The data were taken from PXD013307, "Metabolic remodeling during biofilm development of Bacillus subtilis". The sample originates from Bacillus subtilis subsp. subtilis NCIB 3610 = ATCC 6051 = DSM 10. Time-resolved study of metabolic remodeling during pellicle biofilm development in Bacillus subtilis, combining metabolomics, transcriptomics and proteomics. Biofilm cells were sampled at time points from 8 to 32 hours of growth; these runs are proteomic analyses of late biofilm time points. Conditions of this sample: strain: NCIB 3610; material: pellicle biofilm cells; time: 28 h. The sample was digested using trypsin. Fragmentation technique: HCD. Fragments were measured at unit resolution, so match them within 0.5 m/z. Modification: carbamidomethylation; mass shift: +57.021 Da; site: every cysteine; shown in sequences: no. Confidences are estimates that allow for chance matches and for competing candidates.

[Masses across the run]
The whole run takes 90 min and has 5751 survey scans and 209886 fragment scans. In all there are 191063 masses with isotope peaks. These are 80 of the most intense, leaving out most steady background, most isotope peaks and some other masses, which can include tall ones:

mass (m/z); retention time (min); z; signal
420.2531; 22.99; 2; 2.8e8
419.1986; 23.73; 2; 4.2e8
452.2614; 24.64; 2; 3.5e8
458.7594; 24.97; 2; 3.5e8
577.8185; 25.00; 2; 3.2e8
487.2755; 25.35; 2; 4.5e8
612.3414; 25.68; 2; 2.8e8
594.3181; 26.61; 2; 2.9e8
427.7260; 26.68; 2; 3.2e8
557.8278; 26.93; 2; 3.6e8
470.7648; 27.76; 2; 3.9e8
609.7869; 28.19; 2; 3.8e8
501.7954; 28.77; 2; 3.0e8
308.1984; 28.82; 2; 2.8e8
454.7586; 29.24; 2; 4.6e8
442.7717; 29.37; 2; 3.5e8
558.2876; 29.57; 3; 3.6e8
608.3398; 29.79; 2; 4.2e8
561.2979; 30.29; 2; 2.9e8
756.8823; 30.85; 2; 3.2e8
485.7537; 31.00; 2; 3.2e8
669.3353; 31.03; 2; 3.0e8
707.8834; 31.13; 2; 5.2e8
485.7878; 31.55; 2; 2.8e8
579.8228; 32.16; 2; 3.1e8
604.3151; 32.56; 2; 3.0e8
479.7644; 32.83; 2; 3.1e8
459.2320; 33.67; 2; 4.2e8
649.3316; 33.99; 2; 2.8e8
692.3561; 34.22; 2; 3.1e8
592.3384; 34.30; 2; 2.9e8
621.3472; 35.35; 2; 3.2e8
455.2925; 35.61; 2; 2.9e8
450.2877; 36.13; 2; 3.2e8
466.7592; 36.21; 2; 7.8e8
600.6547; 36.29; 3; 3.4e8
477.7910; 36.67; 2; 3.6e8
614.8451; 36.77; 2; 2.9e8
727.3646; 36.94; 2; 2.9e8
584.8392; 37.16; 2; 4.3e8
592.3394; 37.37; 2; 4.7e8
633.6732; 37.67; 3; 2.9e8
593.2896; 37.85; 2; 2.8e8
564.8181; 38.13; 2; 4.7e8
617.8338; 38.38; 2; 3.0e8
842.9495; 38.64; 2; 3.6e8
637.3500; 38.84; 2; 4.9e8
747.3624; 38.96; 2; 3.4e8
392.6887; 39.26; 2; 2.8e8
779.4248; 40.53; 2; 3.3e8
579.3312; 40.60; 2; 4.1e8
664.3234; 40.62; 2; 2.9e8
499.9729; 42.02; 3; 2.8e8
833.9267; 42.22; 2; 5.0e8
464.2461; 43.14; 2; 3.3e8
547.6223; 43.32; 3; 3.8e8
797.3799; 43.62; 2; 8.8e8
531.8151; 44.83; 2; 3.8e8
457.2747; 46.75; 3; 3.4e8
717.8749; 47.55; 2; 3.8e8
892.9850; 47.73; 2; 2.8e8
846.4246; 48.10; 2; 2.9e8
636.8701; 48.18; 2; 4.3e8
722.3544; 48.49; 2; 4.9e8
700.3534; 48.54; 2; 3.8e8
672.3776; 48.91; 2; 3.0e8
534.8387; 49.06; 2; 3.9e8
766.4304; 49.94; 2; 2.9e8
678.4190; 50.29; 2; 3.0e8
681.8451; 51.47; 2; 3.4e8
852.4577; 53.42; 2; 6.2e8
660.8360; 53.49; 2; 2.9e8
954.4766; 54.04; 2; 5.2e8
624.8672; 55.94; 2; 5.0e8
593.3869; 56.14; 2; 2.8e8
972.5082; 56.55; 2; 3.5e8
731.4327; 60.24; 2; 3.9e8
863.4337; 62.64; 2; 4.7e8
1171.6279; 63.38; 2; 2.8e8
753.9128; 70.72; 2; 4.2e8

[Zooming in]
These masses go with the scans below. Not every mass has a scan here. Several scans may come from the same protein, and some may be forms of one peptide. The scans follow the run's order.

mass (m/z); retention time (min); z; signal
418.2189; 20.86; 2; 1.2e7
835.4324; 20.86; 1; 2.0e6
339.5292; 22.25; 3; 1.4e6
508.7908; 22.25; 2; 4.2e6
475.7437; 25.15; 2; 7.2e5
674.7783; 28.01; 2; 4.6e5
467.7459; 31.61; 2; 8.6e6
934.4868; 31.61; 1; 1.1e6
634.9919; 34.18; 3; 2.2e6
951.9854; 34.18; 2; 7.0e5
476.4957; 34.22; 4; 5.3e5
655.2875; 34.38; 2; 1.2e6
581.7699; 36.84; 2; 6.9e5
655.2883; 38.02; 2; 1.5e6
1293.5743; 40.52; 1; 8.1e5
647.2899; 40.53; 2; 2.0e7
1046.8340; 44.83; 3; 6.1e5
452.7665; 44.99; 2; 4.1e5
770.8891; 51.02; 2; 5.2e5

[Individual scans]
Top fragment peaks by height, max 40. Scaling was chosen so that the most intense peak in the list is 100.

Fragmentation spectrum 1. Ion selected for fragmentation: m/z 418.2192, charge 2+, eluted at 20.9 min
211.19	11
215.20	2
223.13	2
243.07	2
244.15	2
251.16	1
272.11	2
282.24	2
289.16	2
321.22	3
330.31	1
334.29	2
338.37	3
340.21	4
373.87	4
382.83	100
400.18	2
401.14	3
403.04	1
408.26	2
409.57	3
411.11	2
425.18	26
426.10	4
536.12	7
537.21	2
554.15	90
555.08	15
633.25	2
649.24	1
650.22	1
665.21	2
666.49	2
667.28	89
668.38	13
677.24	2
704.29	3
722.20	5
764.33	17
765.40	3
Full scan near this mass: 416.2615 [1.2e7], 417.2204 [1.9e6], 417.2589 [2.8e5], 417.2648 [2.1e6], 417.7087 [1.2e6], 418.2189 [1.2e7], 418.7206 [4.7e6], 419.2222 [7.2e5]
Plausible peptides:
1. APIESYR (0.99)
Peak annotations:
211.19	11	unknown
215.20	2	unknown
223.13	2	unknown
243.07	2	unknown
244.15	2	unknown
251.16	1	unknown
272.11	2	unknown
282.24	2	b3
289.16	2	unknown
321.22	3	unknown
330.31	1	unknown
334.29	2	y5(2+)
338.37	3	unknown
340.21	4	unknown
373.87	4	unknown
382.83	100	y6(2+)
400.18	2	unknown
401.14	3	unknown
403.04	1	unknown
408.26	2	unknown
409.57	3	unknown
411.11	2	unknown
425.18	26	y3
426.10	4	y3 M+1
536.12	7	y4-H2O
537.21	2	unknown
554.15	90	y4
555.08	15	y4 M+1
633.25	2	unknown
649.24	1	unknown
650.22	1	unknown
665.21	2	unknown
666.49	2	unknown
667.28	89	y5
668.38	13	y5 M+1
677.24	2	unknown
704.29	3	unknown
722.20	5	unknown
764.33	17	y6
765.40	3	y6 M+1

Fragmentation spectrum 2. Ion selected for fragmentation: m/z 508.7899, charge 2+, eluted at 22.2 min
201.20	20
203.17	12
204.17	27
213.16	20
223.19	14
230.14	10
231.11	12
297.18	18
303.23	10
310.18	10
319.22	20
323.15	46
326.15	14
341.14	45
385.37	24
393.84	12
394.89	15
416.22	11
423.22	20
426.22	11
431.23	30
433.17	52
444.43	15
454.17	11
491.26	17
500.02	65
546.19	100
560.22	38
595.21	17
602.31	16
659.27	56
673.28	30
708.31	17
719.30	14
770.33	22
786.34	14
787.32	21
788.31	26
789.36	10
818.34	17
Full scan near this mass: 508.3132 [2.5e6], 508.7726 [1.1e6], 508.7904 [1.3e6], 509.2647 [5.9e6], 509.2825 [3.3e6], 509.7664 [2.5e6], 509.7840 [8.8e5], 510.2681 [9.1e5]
Plausible peptides:
1. ETLLEGAKR (0.99)
Peak annotations:
201.20	20	unknown
203.17	12	a2
204.17	27	unknown
213.16	20	b2-H2O
223.19	14	unknown
230.14	10	unknown
231.11	12	b2
297.18	18	unknown
303.23	10	y2
310.18	10	unknown
319.22	20	unknown
323.15	46	unknown
326.15	14	b3-H2O
341.14	45	unknown
385.37	24	unknown
393.84	12	y7(2+)
394.89	15	unknown
416.22	11	unknown
423.22	20	unknown
426.22	11	unknown
431.23	30	y4
433.17	52	unknown
444.43	15	y8(2+)
454.17	11	unknown
491.26	17	unknown
500.02	65	parent-H2O(2+)
546.19	100	unknown
560.22	38	y5
595.21	17	unknown
602.31	16	unknown
659.27	56	unknown
673.28	30	y6
708.31	17	unknown
719.30	14	unknown
770.33	22	unknown
786.34	14	y7
787.32	21	unknown
788.31	26	unknown
789.36	10	unknown
818.34	17	unknown

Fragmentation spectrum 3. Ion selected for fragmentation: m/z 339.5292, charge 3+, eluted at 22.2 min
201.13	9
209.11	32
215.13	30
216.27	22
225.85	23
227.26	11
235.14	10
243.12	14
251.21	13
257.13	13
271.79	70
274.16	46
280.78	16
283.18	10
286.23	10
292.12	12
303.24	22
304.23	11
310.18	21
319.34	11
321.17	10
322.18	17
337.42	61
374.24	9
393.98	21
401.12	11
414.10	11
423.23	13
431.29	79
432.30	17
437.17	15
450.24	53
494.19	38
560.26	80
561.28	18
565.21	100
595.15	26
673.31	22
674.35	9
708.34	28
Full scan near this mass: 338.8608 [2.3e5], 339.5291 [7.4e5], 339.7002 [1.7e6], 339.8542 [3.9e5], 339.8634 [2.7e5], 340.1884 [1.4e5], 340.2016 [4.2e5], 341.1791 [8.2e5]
Same neutral mass as scan 2, in a different charge state and at about the same time. Recurring here: that scan's y2, y4, y5, y6 and y7(2+).
Plausible peptides:
1. ETLLEGAKR (0.99)
Peak annotations:
201.13	9	unknown
209.11	32	unknown
215.13	30	unknown
216.27	22	unknown
225.85	23	unknown
227.26	11	unknown
235.14	10	unknown
243.12	14	unknown
251.21	13	unknown
257.13	13	unknown
271.79	70	unknown
274.16	46	unknown
280.78	16	y5(2+)
283.18	10	unknown
286.23	10	unknown
292.12	12	unknown
303.24	22	y2
304.23	11	unknown
310.18	21	unknown
319.34	11	unknown
321.17	10	unknown
322.18	17	b6(2+)
337.42	61	y6(2+)
374.24	9	y3
393.98	21	y7(2+)
401.12	11	unknown
414.10	11	unknown
423.23	13	unknown
431.29	79	y4
432.30	17	y4 M+1
437.17	15	unknown
450.24	53	unknown
494.19	38	unknown
560.26	80	y5
561.28	18	y5 M+1
565.21	100	unknown
595.15	26	unknown
673.31	22	y6
674.35	9	y6 M+1
708.34	28	unknown

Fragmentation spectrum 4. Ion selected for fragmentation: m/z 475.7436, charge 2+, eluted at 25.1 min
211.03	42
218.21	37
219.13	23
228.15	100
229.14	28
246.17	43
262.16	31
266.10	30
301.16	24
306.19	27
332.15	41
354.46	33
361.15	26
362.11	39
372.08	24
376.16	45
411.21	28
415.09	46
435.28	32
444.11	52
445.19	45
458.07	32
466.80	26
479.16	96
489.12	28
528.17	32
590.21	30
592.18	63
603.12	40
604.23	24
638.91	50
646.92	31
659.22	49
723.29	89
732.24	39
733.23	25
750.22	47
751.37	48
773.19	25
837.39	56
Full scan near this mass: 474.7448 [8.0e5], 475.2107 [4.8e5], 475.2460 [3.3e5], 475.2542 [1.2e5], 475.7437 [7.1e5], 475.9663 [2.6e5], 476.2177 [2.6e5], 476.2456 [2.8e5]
Plausible peptides:
1. LNMIM(+15.99)NAK (0.99)
Peak annotations:
211.03	42	b2-NH3
218.21	37	y2
219.13	23	unknown
228.15	100	b2
229.14	28	unknown
246.17	43	unknown
262.16	31	unknown
266.10	30	unknown
301.16	24	unknown
306.19	27	unknown
332.15	41	y3
354.46	33	unknown
361.15	26	unknown
362.11	39	y6(2+)
372.08	24	unknown
376.16	45	unknown
411.21	28	unknown
415.09	46	unknown
435.28	32	unknown
444.11	52	unknown
445.19	45	unknown
458.07	32	unknown
466.80	26	parent-H2O(2+)
479.16	96	y4
489.12	28	unknown
528.17	32	unknown
590.21	30	unknown
592.18	63	y5
603.12	40	unknown
604.23	24	unknown
638.91	50	unknown
646.92	31	unknown
659.22	49	unknown
723.29	89	y6
732.24	39	unknown
733.23	25	unknown
750.22	47	unknown
751.37	48	unknown
773.19	25	unknown
837.39	56	y7

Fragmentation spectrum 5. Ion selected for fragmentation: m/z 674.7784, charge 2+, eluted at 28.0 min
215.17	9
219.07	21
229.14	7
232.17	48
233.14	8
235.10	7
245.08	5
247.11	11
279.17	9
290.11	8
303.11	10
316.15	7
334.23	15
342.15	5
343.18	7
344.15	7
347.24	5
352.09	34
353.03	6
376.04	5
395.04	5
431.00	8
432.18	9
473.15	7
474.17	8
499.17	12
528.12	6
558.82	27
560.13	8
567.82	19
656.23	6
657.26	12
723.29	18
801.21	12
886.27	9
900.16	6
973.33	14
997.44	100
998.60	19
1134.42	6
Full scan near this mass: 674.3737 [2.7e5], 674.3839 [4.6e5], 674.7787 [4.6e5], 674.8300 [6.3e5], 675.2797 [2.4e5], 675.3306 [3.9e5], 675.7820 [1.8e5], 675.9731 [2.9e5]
Plausible peptides:
1. DMESYYQEAGR (0.99)
Peak annotations:
215.17	9	y2-NH3
219.07	21	a2
229.14	7	b2-H2O
232.17	48	y2
233.14	8	unknown
235.10	7	unknown
245.08	5	unknown
247.11	11	b2
279.17	9	unknown
290.11	8	unknown
303.11	10	y3
316.15	7	unknown
334.23	15	unknown
342.15	5	unknown
343.18	7	unknown
344.15	7	unknown
347.24	5	unknown
352.09	34	unknown
353.03	6	unknown
376.04	5	b3
395.04	5	unknown
431.00	8	unknown
432.18	9	y4
473.15	7	unknown
474.17	8	unknown
499.17	12	unknown
528.12	6	unknown
558.82	27	unknown
560.13	8	y5
567.82	19	unknown
656.23	6	unknown
657.26	12	unknown
723.29	18	y6
801.21	12	unknown
886.27	9	y7
900.16	6	b7-NH3
973.33	14	y8
997.44	100	unknown
998.60	19	unknown
1134.42	6	unknown

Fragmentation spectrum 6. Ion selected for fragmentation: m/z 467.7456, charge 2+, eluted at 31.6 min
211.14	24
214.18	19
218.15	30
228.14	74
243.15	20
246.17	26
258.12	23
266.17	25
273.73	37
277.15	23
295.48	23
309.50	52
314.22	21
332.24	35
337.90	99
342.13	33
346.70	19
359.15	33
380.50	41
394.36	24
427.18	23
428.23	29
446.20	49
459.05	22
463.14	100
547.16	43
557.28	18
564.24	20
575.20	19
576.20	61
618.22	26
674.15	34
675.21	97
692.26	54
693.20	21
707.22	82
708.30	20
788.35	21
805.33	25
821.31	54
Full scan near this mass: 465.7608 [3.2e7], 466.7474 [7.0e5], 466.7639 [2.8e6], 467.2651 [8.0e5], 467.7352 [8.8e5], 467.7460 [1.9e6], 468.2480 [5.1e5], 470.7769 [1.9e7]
Relative to scan 4, the neutral mass is about 16.00 Da lighter. Recurring here: that scan's b2, y2 and y3. Shifted by that mass: scan 4's y4 to 463.14, y5 to 576.20, y6 to 707.22, y7 to 821.31.
Plausible peptides:
1. LNMIMNAK (0.99)
Peak annotations:
211.14	24	b2-NH3
214.18	19	unknown
218.15	30	y2
228.14	74	b2
243.15	20	unknown
246.17	26	unknown
258.12	23	unknown
266.17	25	unknown
273.73	37	unknown
277.15	23	unknown
295.48	23	unknown
309.50	52	unknown
314.22	21	y3-H2O
332.24	35	y3
337.90	99	unknown
342.13	33	b3-NH3
346.70	19	unknown
359.15	33	b3
380.50	41	unknown
394.36	24	unknown
427.18	23	unknown
428.23	29	unknown
446.20	49	unknown
459.05	22	unknown
463.14	100	y4
547.16	43	unknown
557.28	18	unknown
564.24	20	unknown
575.20	19	unknown
576.20	61	y5
618.22	26	unknown
674.15	34	unknown
675.21	97	unknown
692.26	54	unknown
693.20	21	unknown
707.22	82	y6
708.30	20	y6 M+1
788.35	21	b7
805.33	25	unknown
821.31	54	y7

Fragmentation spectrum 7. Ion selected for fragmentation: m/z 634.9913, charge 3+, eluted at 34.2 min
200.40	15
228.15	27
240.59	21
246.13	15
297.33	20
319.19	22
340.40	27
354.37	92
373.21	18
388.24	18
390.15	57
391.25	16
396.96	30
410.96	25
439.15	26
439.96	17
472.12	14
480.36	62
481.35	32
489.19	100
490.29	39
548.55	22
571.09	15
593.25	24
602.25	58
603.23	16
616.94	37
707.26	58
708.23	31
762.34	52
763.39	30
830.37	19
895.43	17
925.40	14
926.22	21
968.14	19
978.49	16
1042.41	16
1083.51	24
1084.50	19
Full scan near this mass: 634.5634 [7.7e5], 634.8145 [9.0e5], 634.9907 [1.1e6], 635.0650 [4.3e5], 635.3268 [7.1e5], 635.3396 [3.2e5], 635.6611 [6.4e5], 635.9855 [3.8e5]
Plausible peptides:
1. RAHDLNIGTYCIVASGR (0.99)
Peak annotations:
200.40	15	unknown
228.15	27	b2
240.59	21	b4(2+)
246.13	15	unknown
297.33	20	b5(2+)
319.19	22	y3
340.40	27	unknown
354.37	92	b6(2+)
373.21	18	unknown
388.24	18	unknown
390.15	57	y4
391.25	16	y4 M+1
396.96	30	unknown
410.96	25	b7(2+)
439.15	26	b8(2+)
439.96	17	unknown
472.12	14	y5-NH3 or b12(3+)
480.36	62	unknown
481.35	32	unknown
489.19	100	y5
490.29	39	y5 M+1
548.55	22	unknown
571.09	15	b10(2+) or b16-H2O(3+)
593.25	24	b5
602.25	58	y6
603.23	16	y6 M+1
616.94	37	unknown
707.26	58	b6
708.23	31	b6 M+1
762.34	52	y7
763.39	30	y7 M+1
830.37	19	unknown
895.43	17	unknown
925.40	14	y8
926.22	21	unknown
968.14	19	unknown
978.49	16	b9
1042.41	16	unknown
1083.51	24	y10
1084.50	19	y10 M+1

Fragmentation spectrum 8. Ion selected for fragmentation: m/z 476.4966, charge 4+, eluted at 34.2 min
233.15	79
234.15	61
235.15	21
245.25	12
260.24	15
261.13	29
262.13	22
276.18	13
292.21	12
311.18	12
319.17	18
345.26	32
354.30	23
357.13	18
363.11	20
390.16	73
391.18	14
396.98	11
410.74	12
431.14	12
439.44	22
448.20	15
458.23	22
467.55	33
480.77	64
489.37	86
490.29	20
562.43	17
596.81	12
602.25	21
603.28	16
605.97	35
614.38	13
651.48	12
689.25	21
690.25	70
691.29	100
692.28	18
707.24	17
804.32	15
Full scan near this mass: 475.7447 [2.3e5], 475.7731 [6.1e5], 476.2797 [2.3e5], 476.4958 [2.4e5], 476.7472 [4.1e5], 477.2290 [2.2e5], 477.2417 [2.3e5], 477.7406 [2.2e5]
Same neutral mass as scan 7, at another charge and at about the same time. The peaks in common include scan 7's b6, b6(2+), b7(2+), b8(2+), y3, y4, y5 and y6.
Plausible peptides:
1. RAHDLNIGTYCIVASGR (0.90)
Peak annotations:
233.15	79	unknown
234.15	61	unknown
235.15	21	unknown
245.25	12	y5(2+)
260.24	15	unknown
261.13	29	unknown
262.13	22	unknown
276.18	13	unknown
292.21	12	unknown
311.18	12	unknown
319.17	18	y3
345.26	32	unknown
354.30	23	b6(2+)
357.13	18	unknown
363.11	20	unknown
390.16	73	y4
391.18	14	y4 M+1
396.98	11	unknown
410.74	12	b7(2+)
431.14	12	unknown
439.44	22	b8(2+)
448.20	15	unknown
458.23	22	unknown
467.55	33	unknown
480.77	64	b9-H2O(2+)
489.37	86	y5
490.29	20	y5 M+1
562.43	17	b10-H2O(2+)
596.81	12	unknown
602.25	21	y6
603.28	16	unknown
605.97	35	unknown
614.38	13	unknown
651.48	12	b11(2+)
689.25	21	b6-H2O
690.25	70	b6-NH3
691.29	100	unknown
692.28	18	unknown
707.24	17	b6
804.32	15	unknown

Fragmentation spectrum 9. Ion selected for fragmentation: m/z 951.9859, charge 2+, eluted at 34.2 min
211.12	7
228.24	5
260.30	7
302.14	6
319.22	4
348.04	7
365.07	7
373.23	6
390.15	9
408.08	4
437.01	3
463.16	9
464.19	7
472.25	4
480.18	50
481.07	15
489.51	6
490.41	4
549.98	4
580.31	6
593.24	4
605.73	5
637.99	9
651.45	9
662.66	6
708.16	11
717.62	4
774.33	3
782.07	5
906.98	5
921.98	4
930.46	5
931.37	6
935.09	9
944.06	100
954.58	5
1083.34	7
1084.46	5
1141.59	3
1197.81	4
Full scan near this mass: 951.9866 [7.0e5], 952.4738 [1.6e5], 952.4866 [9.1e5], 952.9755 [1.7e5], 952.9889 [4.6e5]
The same neutral mass as scan 8, at another charge and at about the same time. The peaks in common include scan 8's b11(2+), y3 and y4.
Plausible peptides:
1. RAHDLNIGTYCIVASGR (0.99)
Peak annotations:
211.12	7	b2-NH3
228.24	5	b2
260.30	7	unknown
302.14	6	y3-NH3
319.22	4	y3
348.04	7	b3-NH3
365.07	7	b3
373.23	6	y4-NH3
390.15	9	y4
408.08	4	unknown
437.01	3	unknown
463.16	9	b4-NH3
464.19	7	unknown
472.25	4	y5-NH3
480.18	50	b4
481.07	15	b4 M+1
489.51	6	unknown
490.41	4	unknown
549.98	4	unknown
580.31	6	unknown
593.24	4	b5
605.73	5	unknown
637.99	9	unknown
651.45	9	b11(2+)
662.66	6	unknown
708.16	11	b12(2+)
717.62	4	unknown
774.33	3	unknown
782.07	5	unknown
906.98	5	unknown
921.98	4	unknown
930.46	5	unknown
931.37	6	unknown
935.09	9	unknown
944.06	100	unknown
954.58	5	unknown
1083.34	7	y10
1084.46	5	y10 M+1
1141.59	3	b10
1197.81	4	unknown

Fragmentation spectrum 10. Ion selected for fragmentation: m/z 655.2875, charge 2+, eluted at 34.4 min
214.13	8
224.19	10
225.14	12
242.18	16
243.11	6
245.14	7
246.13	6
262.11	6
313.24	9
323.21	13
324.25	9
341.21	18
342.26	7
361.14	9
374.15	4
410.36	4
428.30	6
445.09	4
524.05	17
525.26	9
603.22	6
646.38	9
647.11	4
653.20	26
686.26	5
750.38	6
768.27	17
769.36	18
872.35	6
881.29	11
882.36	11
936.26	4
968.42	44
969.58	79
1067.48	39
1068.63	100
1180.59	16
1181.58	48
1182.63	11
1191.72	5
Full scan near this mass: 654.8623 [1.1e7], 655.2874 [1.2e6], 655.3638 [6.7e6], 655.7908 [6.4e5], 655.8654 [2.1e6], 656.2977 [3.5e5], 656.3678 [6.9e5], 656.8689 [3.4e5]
Plausible peptides:
1. MNQWM(+15.99)ELADR (0.90)
Peak annotations:
214.13	8	unknown
224.19	10	unknown
225.14	12	unknown
242.18	16	unknown
243.11	6	unknown
245.14	7	unknown
246.13	6	unknown
262.11	6	unknown
313.24	9	unknown
323.21	13	unknown
324.25	9	unknown
341.21	18	unknown
342.26	7	unknown
361.14	9	y3
374.15	4	b3
410.36	4	unknown
428.30	6	unknown
445.09	4	unknown
524.05	17	unknown
525.26	9	unknown
603.22	6	y5
646.38	9	parent-H2O(2+)
647.11	4	unknown
653.20	26	unknown
686.26	5	unknown
750.38	6	y6
768.27	17	unknown
769.36	18	unknown
872.35	6	unknown
881.29	11	unknown
882.36	11	unknown
936.26	4	y7
968.42	44	unknown
969.58	79	unknown
1067.48	39	unknown
1068.63	100	unknown
1180.59	16	unknown
1181.58	48	unknown
1182.63	11	unknown
1191.72	5	unknown

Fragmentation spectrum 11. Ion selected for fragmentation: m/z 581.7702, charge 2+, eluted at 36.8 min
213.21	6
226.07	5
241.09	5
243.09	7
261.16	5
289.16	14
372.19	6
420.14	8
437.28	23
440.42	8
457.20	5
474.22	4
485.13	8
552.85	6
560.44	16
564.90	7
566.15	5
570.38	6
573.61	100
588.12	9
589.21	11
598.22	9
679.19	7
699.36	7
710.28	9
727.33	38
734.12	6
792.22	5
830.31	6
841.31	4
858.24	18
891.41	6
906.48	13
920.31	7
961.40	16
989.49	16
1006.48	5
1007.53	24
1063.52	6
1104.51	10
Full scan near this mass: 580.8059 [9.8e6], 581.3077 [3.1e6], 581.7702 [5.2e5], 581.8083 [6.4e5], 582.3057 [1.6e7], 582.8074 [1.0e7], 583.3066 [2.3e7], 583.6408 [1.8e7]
Plausible peptides:
1. NQWMELADR (0.65)
Peak annotations:
213.21	6	unknown
226.07	5	b2-NH3
241.09	5	unknown
243.09	7	b2
261.16	5	unknown
289.16	14	unknown
372.19	6	unknown
420.14	8	unknown
437.28	23	unknown
440.42	8	unknown
457.20	5	y4-NH3
474.22	4	y4
485.13	8	unknown
552.85	6	unknown
560.44	16	b4
564.90	7	unknown
566.15	5	unknown
570.38	6	unknown
573.61	100	parent-NH3(2+)
588.12	9	unknown
589.21	11	unknown
598.22	9	unknown
679.19	7	unknown
699.36	7	unknown
710.28	9	unknown
727.33	38	unknown
734.12	6	unknown
792.22	5	unknown
830.31	6	unknown
841.31	4	unknown
858.24	18	unknown
891.41	6	unknown
906.48	13	unknown
920.31	7	y7
961.40	16	unknown
989.49	16	unknown
1006.48	5	unknown
1007.53	24	unknown
1063.52	6	unknown
1104.51	10	unknown

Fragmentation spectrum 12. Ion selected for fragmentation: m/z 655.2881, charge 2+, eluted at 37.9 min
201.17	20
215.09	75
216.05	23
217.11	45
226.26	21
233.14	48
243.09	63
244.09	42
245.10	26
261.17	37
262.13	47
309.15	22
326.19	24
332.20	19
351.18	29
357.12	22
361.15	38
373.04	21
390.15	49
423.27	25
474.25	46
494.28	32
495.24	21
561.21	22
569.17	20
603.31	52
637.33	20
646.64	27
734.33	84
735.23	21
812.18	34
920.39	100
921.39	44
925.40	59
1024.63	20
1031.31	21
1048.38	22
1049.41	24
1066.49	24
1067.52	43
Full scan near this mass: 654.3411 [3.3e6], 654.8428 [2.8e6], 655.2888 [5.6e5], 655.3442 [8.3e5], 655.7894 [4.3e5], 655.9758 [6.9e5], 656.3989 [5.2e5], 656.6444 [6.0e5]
Plausible peptides:
1. M(+15.99)NQWMELADR (0.99)
Peak annotations:
201.17	20	unknown
215.09	75	unknown
216.05	23	unknown
217.11	45	unknown
226.26	21	unknown
233.14	48	unknown
243.09	63	unknown
244.09	42	unknown
245.10	26	unknown
261.17	37	unknown
262.13	47	b2
309.15	22	unknown
326.19	24	unknown
332.20	19	unknown
351.18	29	unknown
357.12	22	unknown
361.15	38	y3
373.04	21	b3-NH3
390.15	49	b3
423.27	25	unknown
474.25	46	y4
494.28	32	unknown
495.24	21	unknown
561.21	22	unknown
569.17	20	unknown
603.31	52	y5
637.33	20	unknown
646.64	27	unknown
734.33	84	y6
735.23	21	y6 M+1
812.18	34	unknown
920.39	100	y7
921.39	44	y7 M+1
925.40	59	unknown
1024.63	20	unknown
1031.31	21	unknown
1048.38	22	y8
1049.41	24	unknown
1066.49	24	unknown
1067.52	43	unknown

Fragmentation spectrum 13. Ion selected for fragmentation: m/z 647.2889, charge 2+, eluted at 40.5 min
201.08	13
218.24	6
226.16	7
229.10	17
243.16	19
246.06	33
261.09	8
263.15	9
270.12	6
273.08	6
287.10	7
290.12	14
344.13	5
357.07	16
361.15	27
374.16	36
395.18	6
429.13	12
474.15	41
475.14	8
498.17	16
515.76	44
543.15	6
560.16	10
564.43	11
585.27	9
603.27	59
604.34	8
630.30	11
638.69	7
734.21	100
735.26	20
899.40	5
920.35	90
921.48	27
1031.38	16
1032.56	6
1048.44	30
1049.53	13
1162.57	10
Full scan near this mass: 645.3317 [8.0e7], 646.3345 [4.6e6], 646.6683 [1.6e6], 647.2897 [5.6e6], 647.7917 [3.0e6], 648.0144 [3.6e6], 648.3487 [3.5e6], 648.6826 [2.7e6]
Compared with scan 10, this peptide measures about 16.00 Da lighter. Recurring here: that scan's b3, y3 and y5. Shifted by that mass: scan 10's y6 to 734.21, y7 to 920.35.
Plausible peptides:
1. MNQWMELADR (0.99)
Peak annotations:
201.08	13	unknown
218.24	6	a2
226.16	7	unknown
229.10	17	b2-NH3
243.16	19	unknown
246.06	33	b2
261.09	8	unknown
263.15	9	unknown
270.12	6	unknown
273.08	6	y2-NH3
287.10	7	unknown
290.12	14	y2
344.13	5	y3-NH3
357.07	16	b3-NH3
361.15	27	y3
374.16	36	b3
395.18	6	unknown
429.13	12	unknown
474.15	41	y4
475.14	8	y4 M+1
498.17	16	unknown
515.76	44	y8-H2O(2+)
543.15	6	b4-NH3
560.16	10	b4
564.43	11	unknown
585.27	9	y5-H2O
603.27	59	y5
604.34	8	y5 M+1
630.30	11	unknown
638.69	7	unknown
734.21	100	y6
735.26	20	y6 M+1
899.40	5	unknown
920.35	90	y7
921.48	27	y7 M+1
1031.38	16	y8-NH3
1032.56	6	y8-NH3 M+1
1048.44	30	y8
1049.53	13	y8 M+1
1162.57	10	y9

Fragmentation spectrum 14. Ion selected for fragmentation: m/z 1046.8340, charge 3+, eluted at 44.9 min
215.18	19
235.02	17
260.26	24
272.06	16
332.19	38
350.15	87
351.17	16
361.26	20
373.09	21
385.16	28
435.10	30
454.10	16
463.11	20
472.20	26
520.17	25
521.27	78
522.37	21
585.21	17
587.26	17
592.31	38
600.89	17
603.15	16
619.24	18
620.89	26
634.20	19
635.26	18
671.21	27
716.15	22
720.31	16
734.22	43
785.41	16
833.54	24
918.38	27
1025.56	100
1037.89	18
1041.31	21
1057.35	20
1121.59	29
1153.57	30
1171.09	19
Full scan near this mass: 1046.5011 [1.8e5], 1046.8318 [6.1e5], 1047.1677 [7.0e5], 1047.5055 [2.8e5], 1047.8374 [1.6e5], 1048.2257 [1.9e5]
Plausible peptides: no peptide assigned

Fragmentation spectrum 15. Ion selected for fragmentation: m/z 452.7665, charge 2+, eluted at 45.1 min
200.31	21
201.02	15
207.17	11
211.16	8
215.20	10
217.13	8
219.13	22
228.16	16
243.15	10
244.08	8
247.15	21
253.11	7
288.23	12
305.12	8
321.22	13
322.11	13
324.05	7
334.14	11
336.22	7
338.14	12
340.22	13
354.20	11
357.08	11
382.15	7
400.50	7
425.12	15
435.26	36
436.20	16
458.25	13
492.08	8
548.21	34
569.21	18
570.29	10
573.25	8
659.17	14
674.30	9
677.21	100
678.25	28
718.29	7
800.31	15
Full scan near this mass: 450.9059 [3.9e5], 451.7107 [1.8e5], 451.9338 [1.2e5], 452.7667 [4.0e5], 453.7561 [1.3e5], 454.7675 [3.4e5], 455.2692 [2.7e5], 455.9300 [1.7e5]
Plausible peptides:
1. NIEILFR (0.99)
Peak annotations:
200.31	21	unknown
201.02	15	unknown
207.17	11	unknown
211.16	8	b2-NH3
215.20	10	unknown
217.13	8	unknown
219.13	22	unknown
228.16	16	b2
243.15	10	unknown
244.08	8	unknown
247.15	21	unknown
253.11	7	unknown
288.23	12	unknown
305.12	8	y2-NH3
321.22	13	unknown
322.11	13	y2
324.05	7	unknown
334.14	11	unknown
336.22	7	unknown
338.14	12	unknown
340.22	13	b3-NH3
354.20	11	unknown
357.08	11	b3
382.15	7	unknown
400.50	7	unknown
425.12	15	unknown
435.26	36	y3
436.20	16	unknown
458.25	13	unknown
492.08	8	unknown
548.21	34	y4
569.21	18	unknown
570.29	10	unknown
573.25	8	unknown
659.17	14	unknown
674.30	9	unknown
677.21	100	y5
678.25	28	y5 M+1
718.29	7	unknown
800.31	15	unknown

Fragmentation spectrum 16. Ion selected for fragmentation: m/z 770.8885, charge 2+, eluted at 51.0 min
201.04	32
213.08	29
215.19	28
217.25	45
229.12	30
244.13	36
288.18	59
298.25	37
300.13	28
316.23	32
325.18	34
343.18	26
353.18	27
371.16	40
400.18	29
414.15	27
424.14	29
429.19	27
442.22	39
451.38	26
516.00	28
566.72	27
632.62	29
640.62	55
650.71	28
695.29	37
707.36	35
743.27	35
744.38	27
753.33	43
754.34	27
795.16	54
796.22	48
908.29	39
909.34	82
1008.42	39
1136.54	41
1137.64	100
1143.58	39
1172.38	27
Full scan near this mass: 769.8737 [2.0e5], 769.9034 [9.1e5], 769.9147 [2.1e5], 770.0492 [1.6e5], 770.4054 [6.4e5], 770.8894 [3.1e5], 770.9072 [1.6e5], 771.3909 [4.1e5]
Plausible peptides:
1. SSMVEVLTQDYIR (0.90)
Peak annotations:
201.04	32	unknown
213.08	29	unknown
215.19	28	unknown
217.25	45	unknown
229.12	30	unknown
244.13	36	unknown
288.18	59	y2
298.25	37	unknown
300.13	28	unknown
316.23	32	unknown
325.18	34	unknown
343.18	26	unknown
353.18	27	unknown
371.16	40	unknown
400.18	29	unknown
414.15	27	unknown
424.14	29	unknown
429.19	27	unknown
442.22	39	unknown
451.38	26	y3
516.00	28	b5-H2O
566.72	27	unknown
632.62	29	unknown
640.62	55	unknown
650.71	28	unknown
695.29	37	unknown
707.36	35	unknown
743.27	35	unknown
744.38	27	unknown
753.33	43	unknown
754.34	27	unknown
795.16	54	y6
796.22	48	unknown
908.29	39	y7
909.34	82	unknown
1008.42	39	unknown
1136.54	41	y9
1137.64	100	unknown
1143.58	39	unknown
1172.38	27	unknown

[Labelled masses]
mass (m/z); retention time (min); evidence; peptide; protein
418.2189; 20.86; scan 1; APIESYR; bioB
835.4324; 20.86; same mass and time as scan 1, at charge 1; APIESYR; bioB
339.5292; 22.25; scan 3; ETLLEGAKR; bioB
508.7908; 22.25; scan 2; ETLLEGAKR; bioB
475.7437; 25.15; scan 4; LNMIM(+15.99)NAK; bioB
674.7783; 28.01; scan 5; DMESYYQEAGR; recQ
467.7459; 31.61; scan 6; LNMIMNAK; bioB
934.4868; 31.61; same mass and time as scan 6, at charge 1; LNMIMNAK; bioB
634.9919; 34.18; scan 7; RAHDLNIGTYCIVASGR; bioB
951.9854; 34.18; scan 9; RAHDLNIGTYCIVASGR; bioB
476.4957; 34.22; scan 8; RAHDLNIGTYCIVASGR; bioB
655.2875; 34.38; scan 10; MNQWM(+15.99)ELADR; bioB
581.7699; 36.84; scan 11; NQWMELADR (uncertain); bioB, if the peptide is right
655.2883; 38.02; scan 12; M(+15.99)NQWMELADR; bioB
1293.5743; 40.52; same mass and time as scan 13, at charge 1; MNQWMELADR; bioB
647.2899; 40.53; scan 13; MNQWMELADR; bioB
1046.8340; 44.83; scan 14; unassigned; -
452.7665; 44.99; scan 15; NIEILFR; recQ
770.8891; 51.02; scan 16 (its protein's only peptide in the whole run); SSMVEVLTQDYIR; dppB (rests on one peptide)

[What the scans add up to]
- Scans 1, 2, 3, 4, 6, 7, 8, 9, 10, 12 and 13: 5 peptides of Biotin synthase (bioB, P53557). These scans cover residues 1-10, 54-61, 80-86 and 91-115 of its 335 residues. Scan 11 may belong here too.
- Scans 5 and 15: 2 peptides of ATP-dependent DNA helicase RecQ (recQ, O34748). These scans cover residues 157-163 and 310-320 of its 591 residues.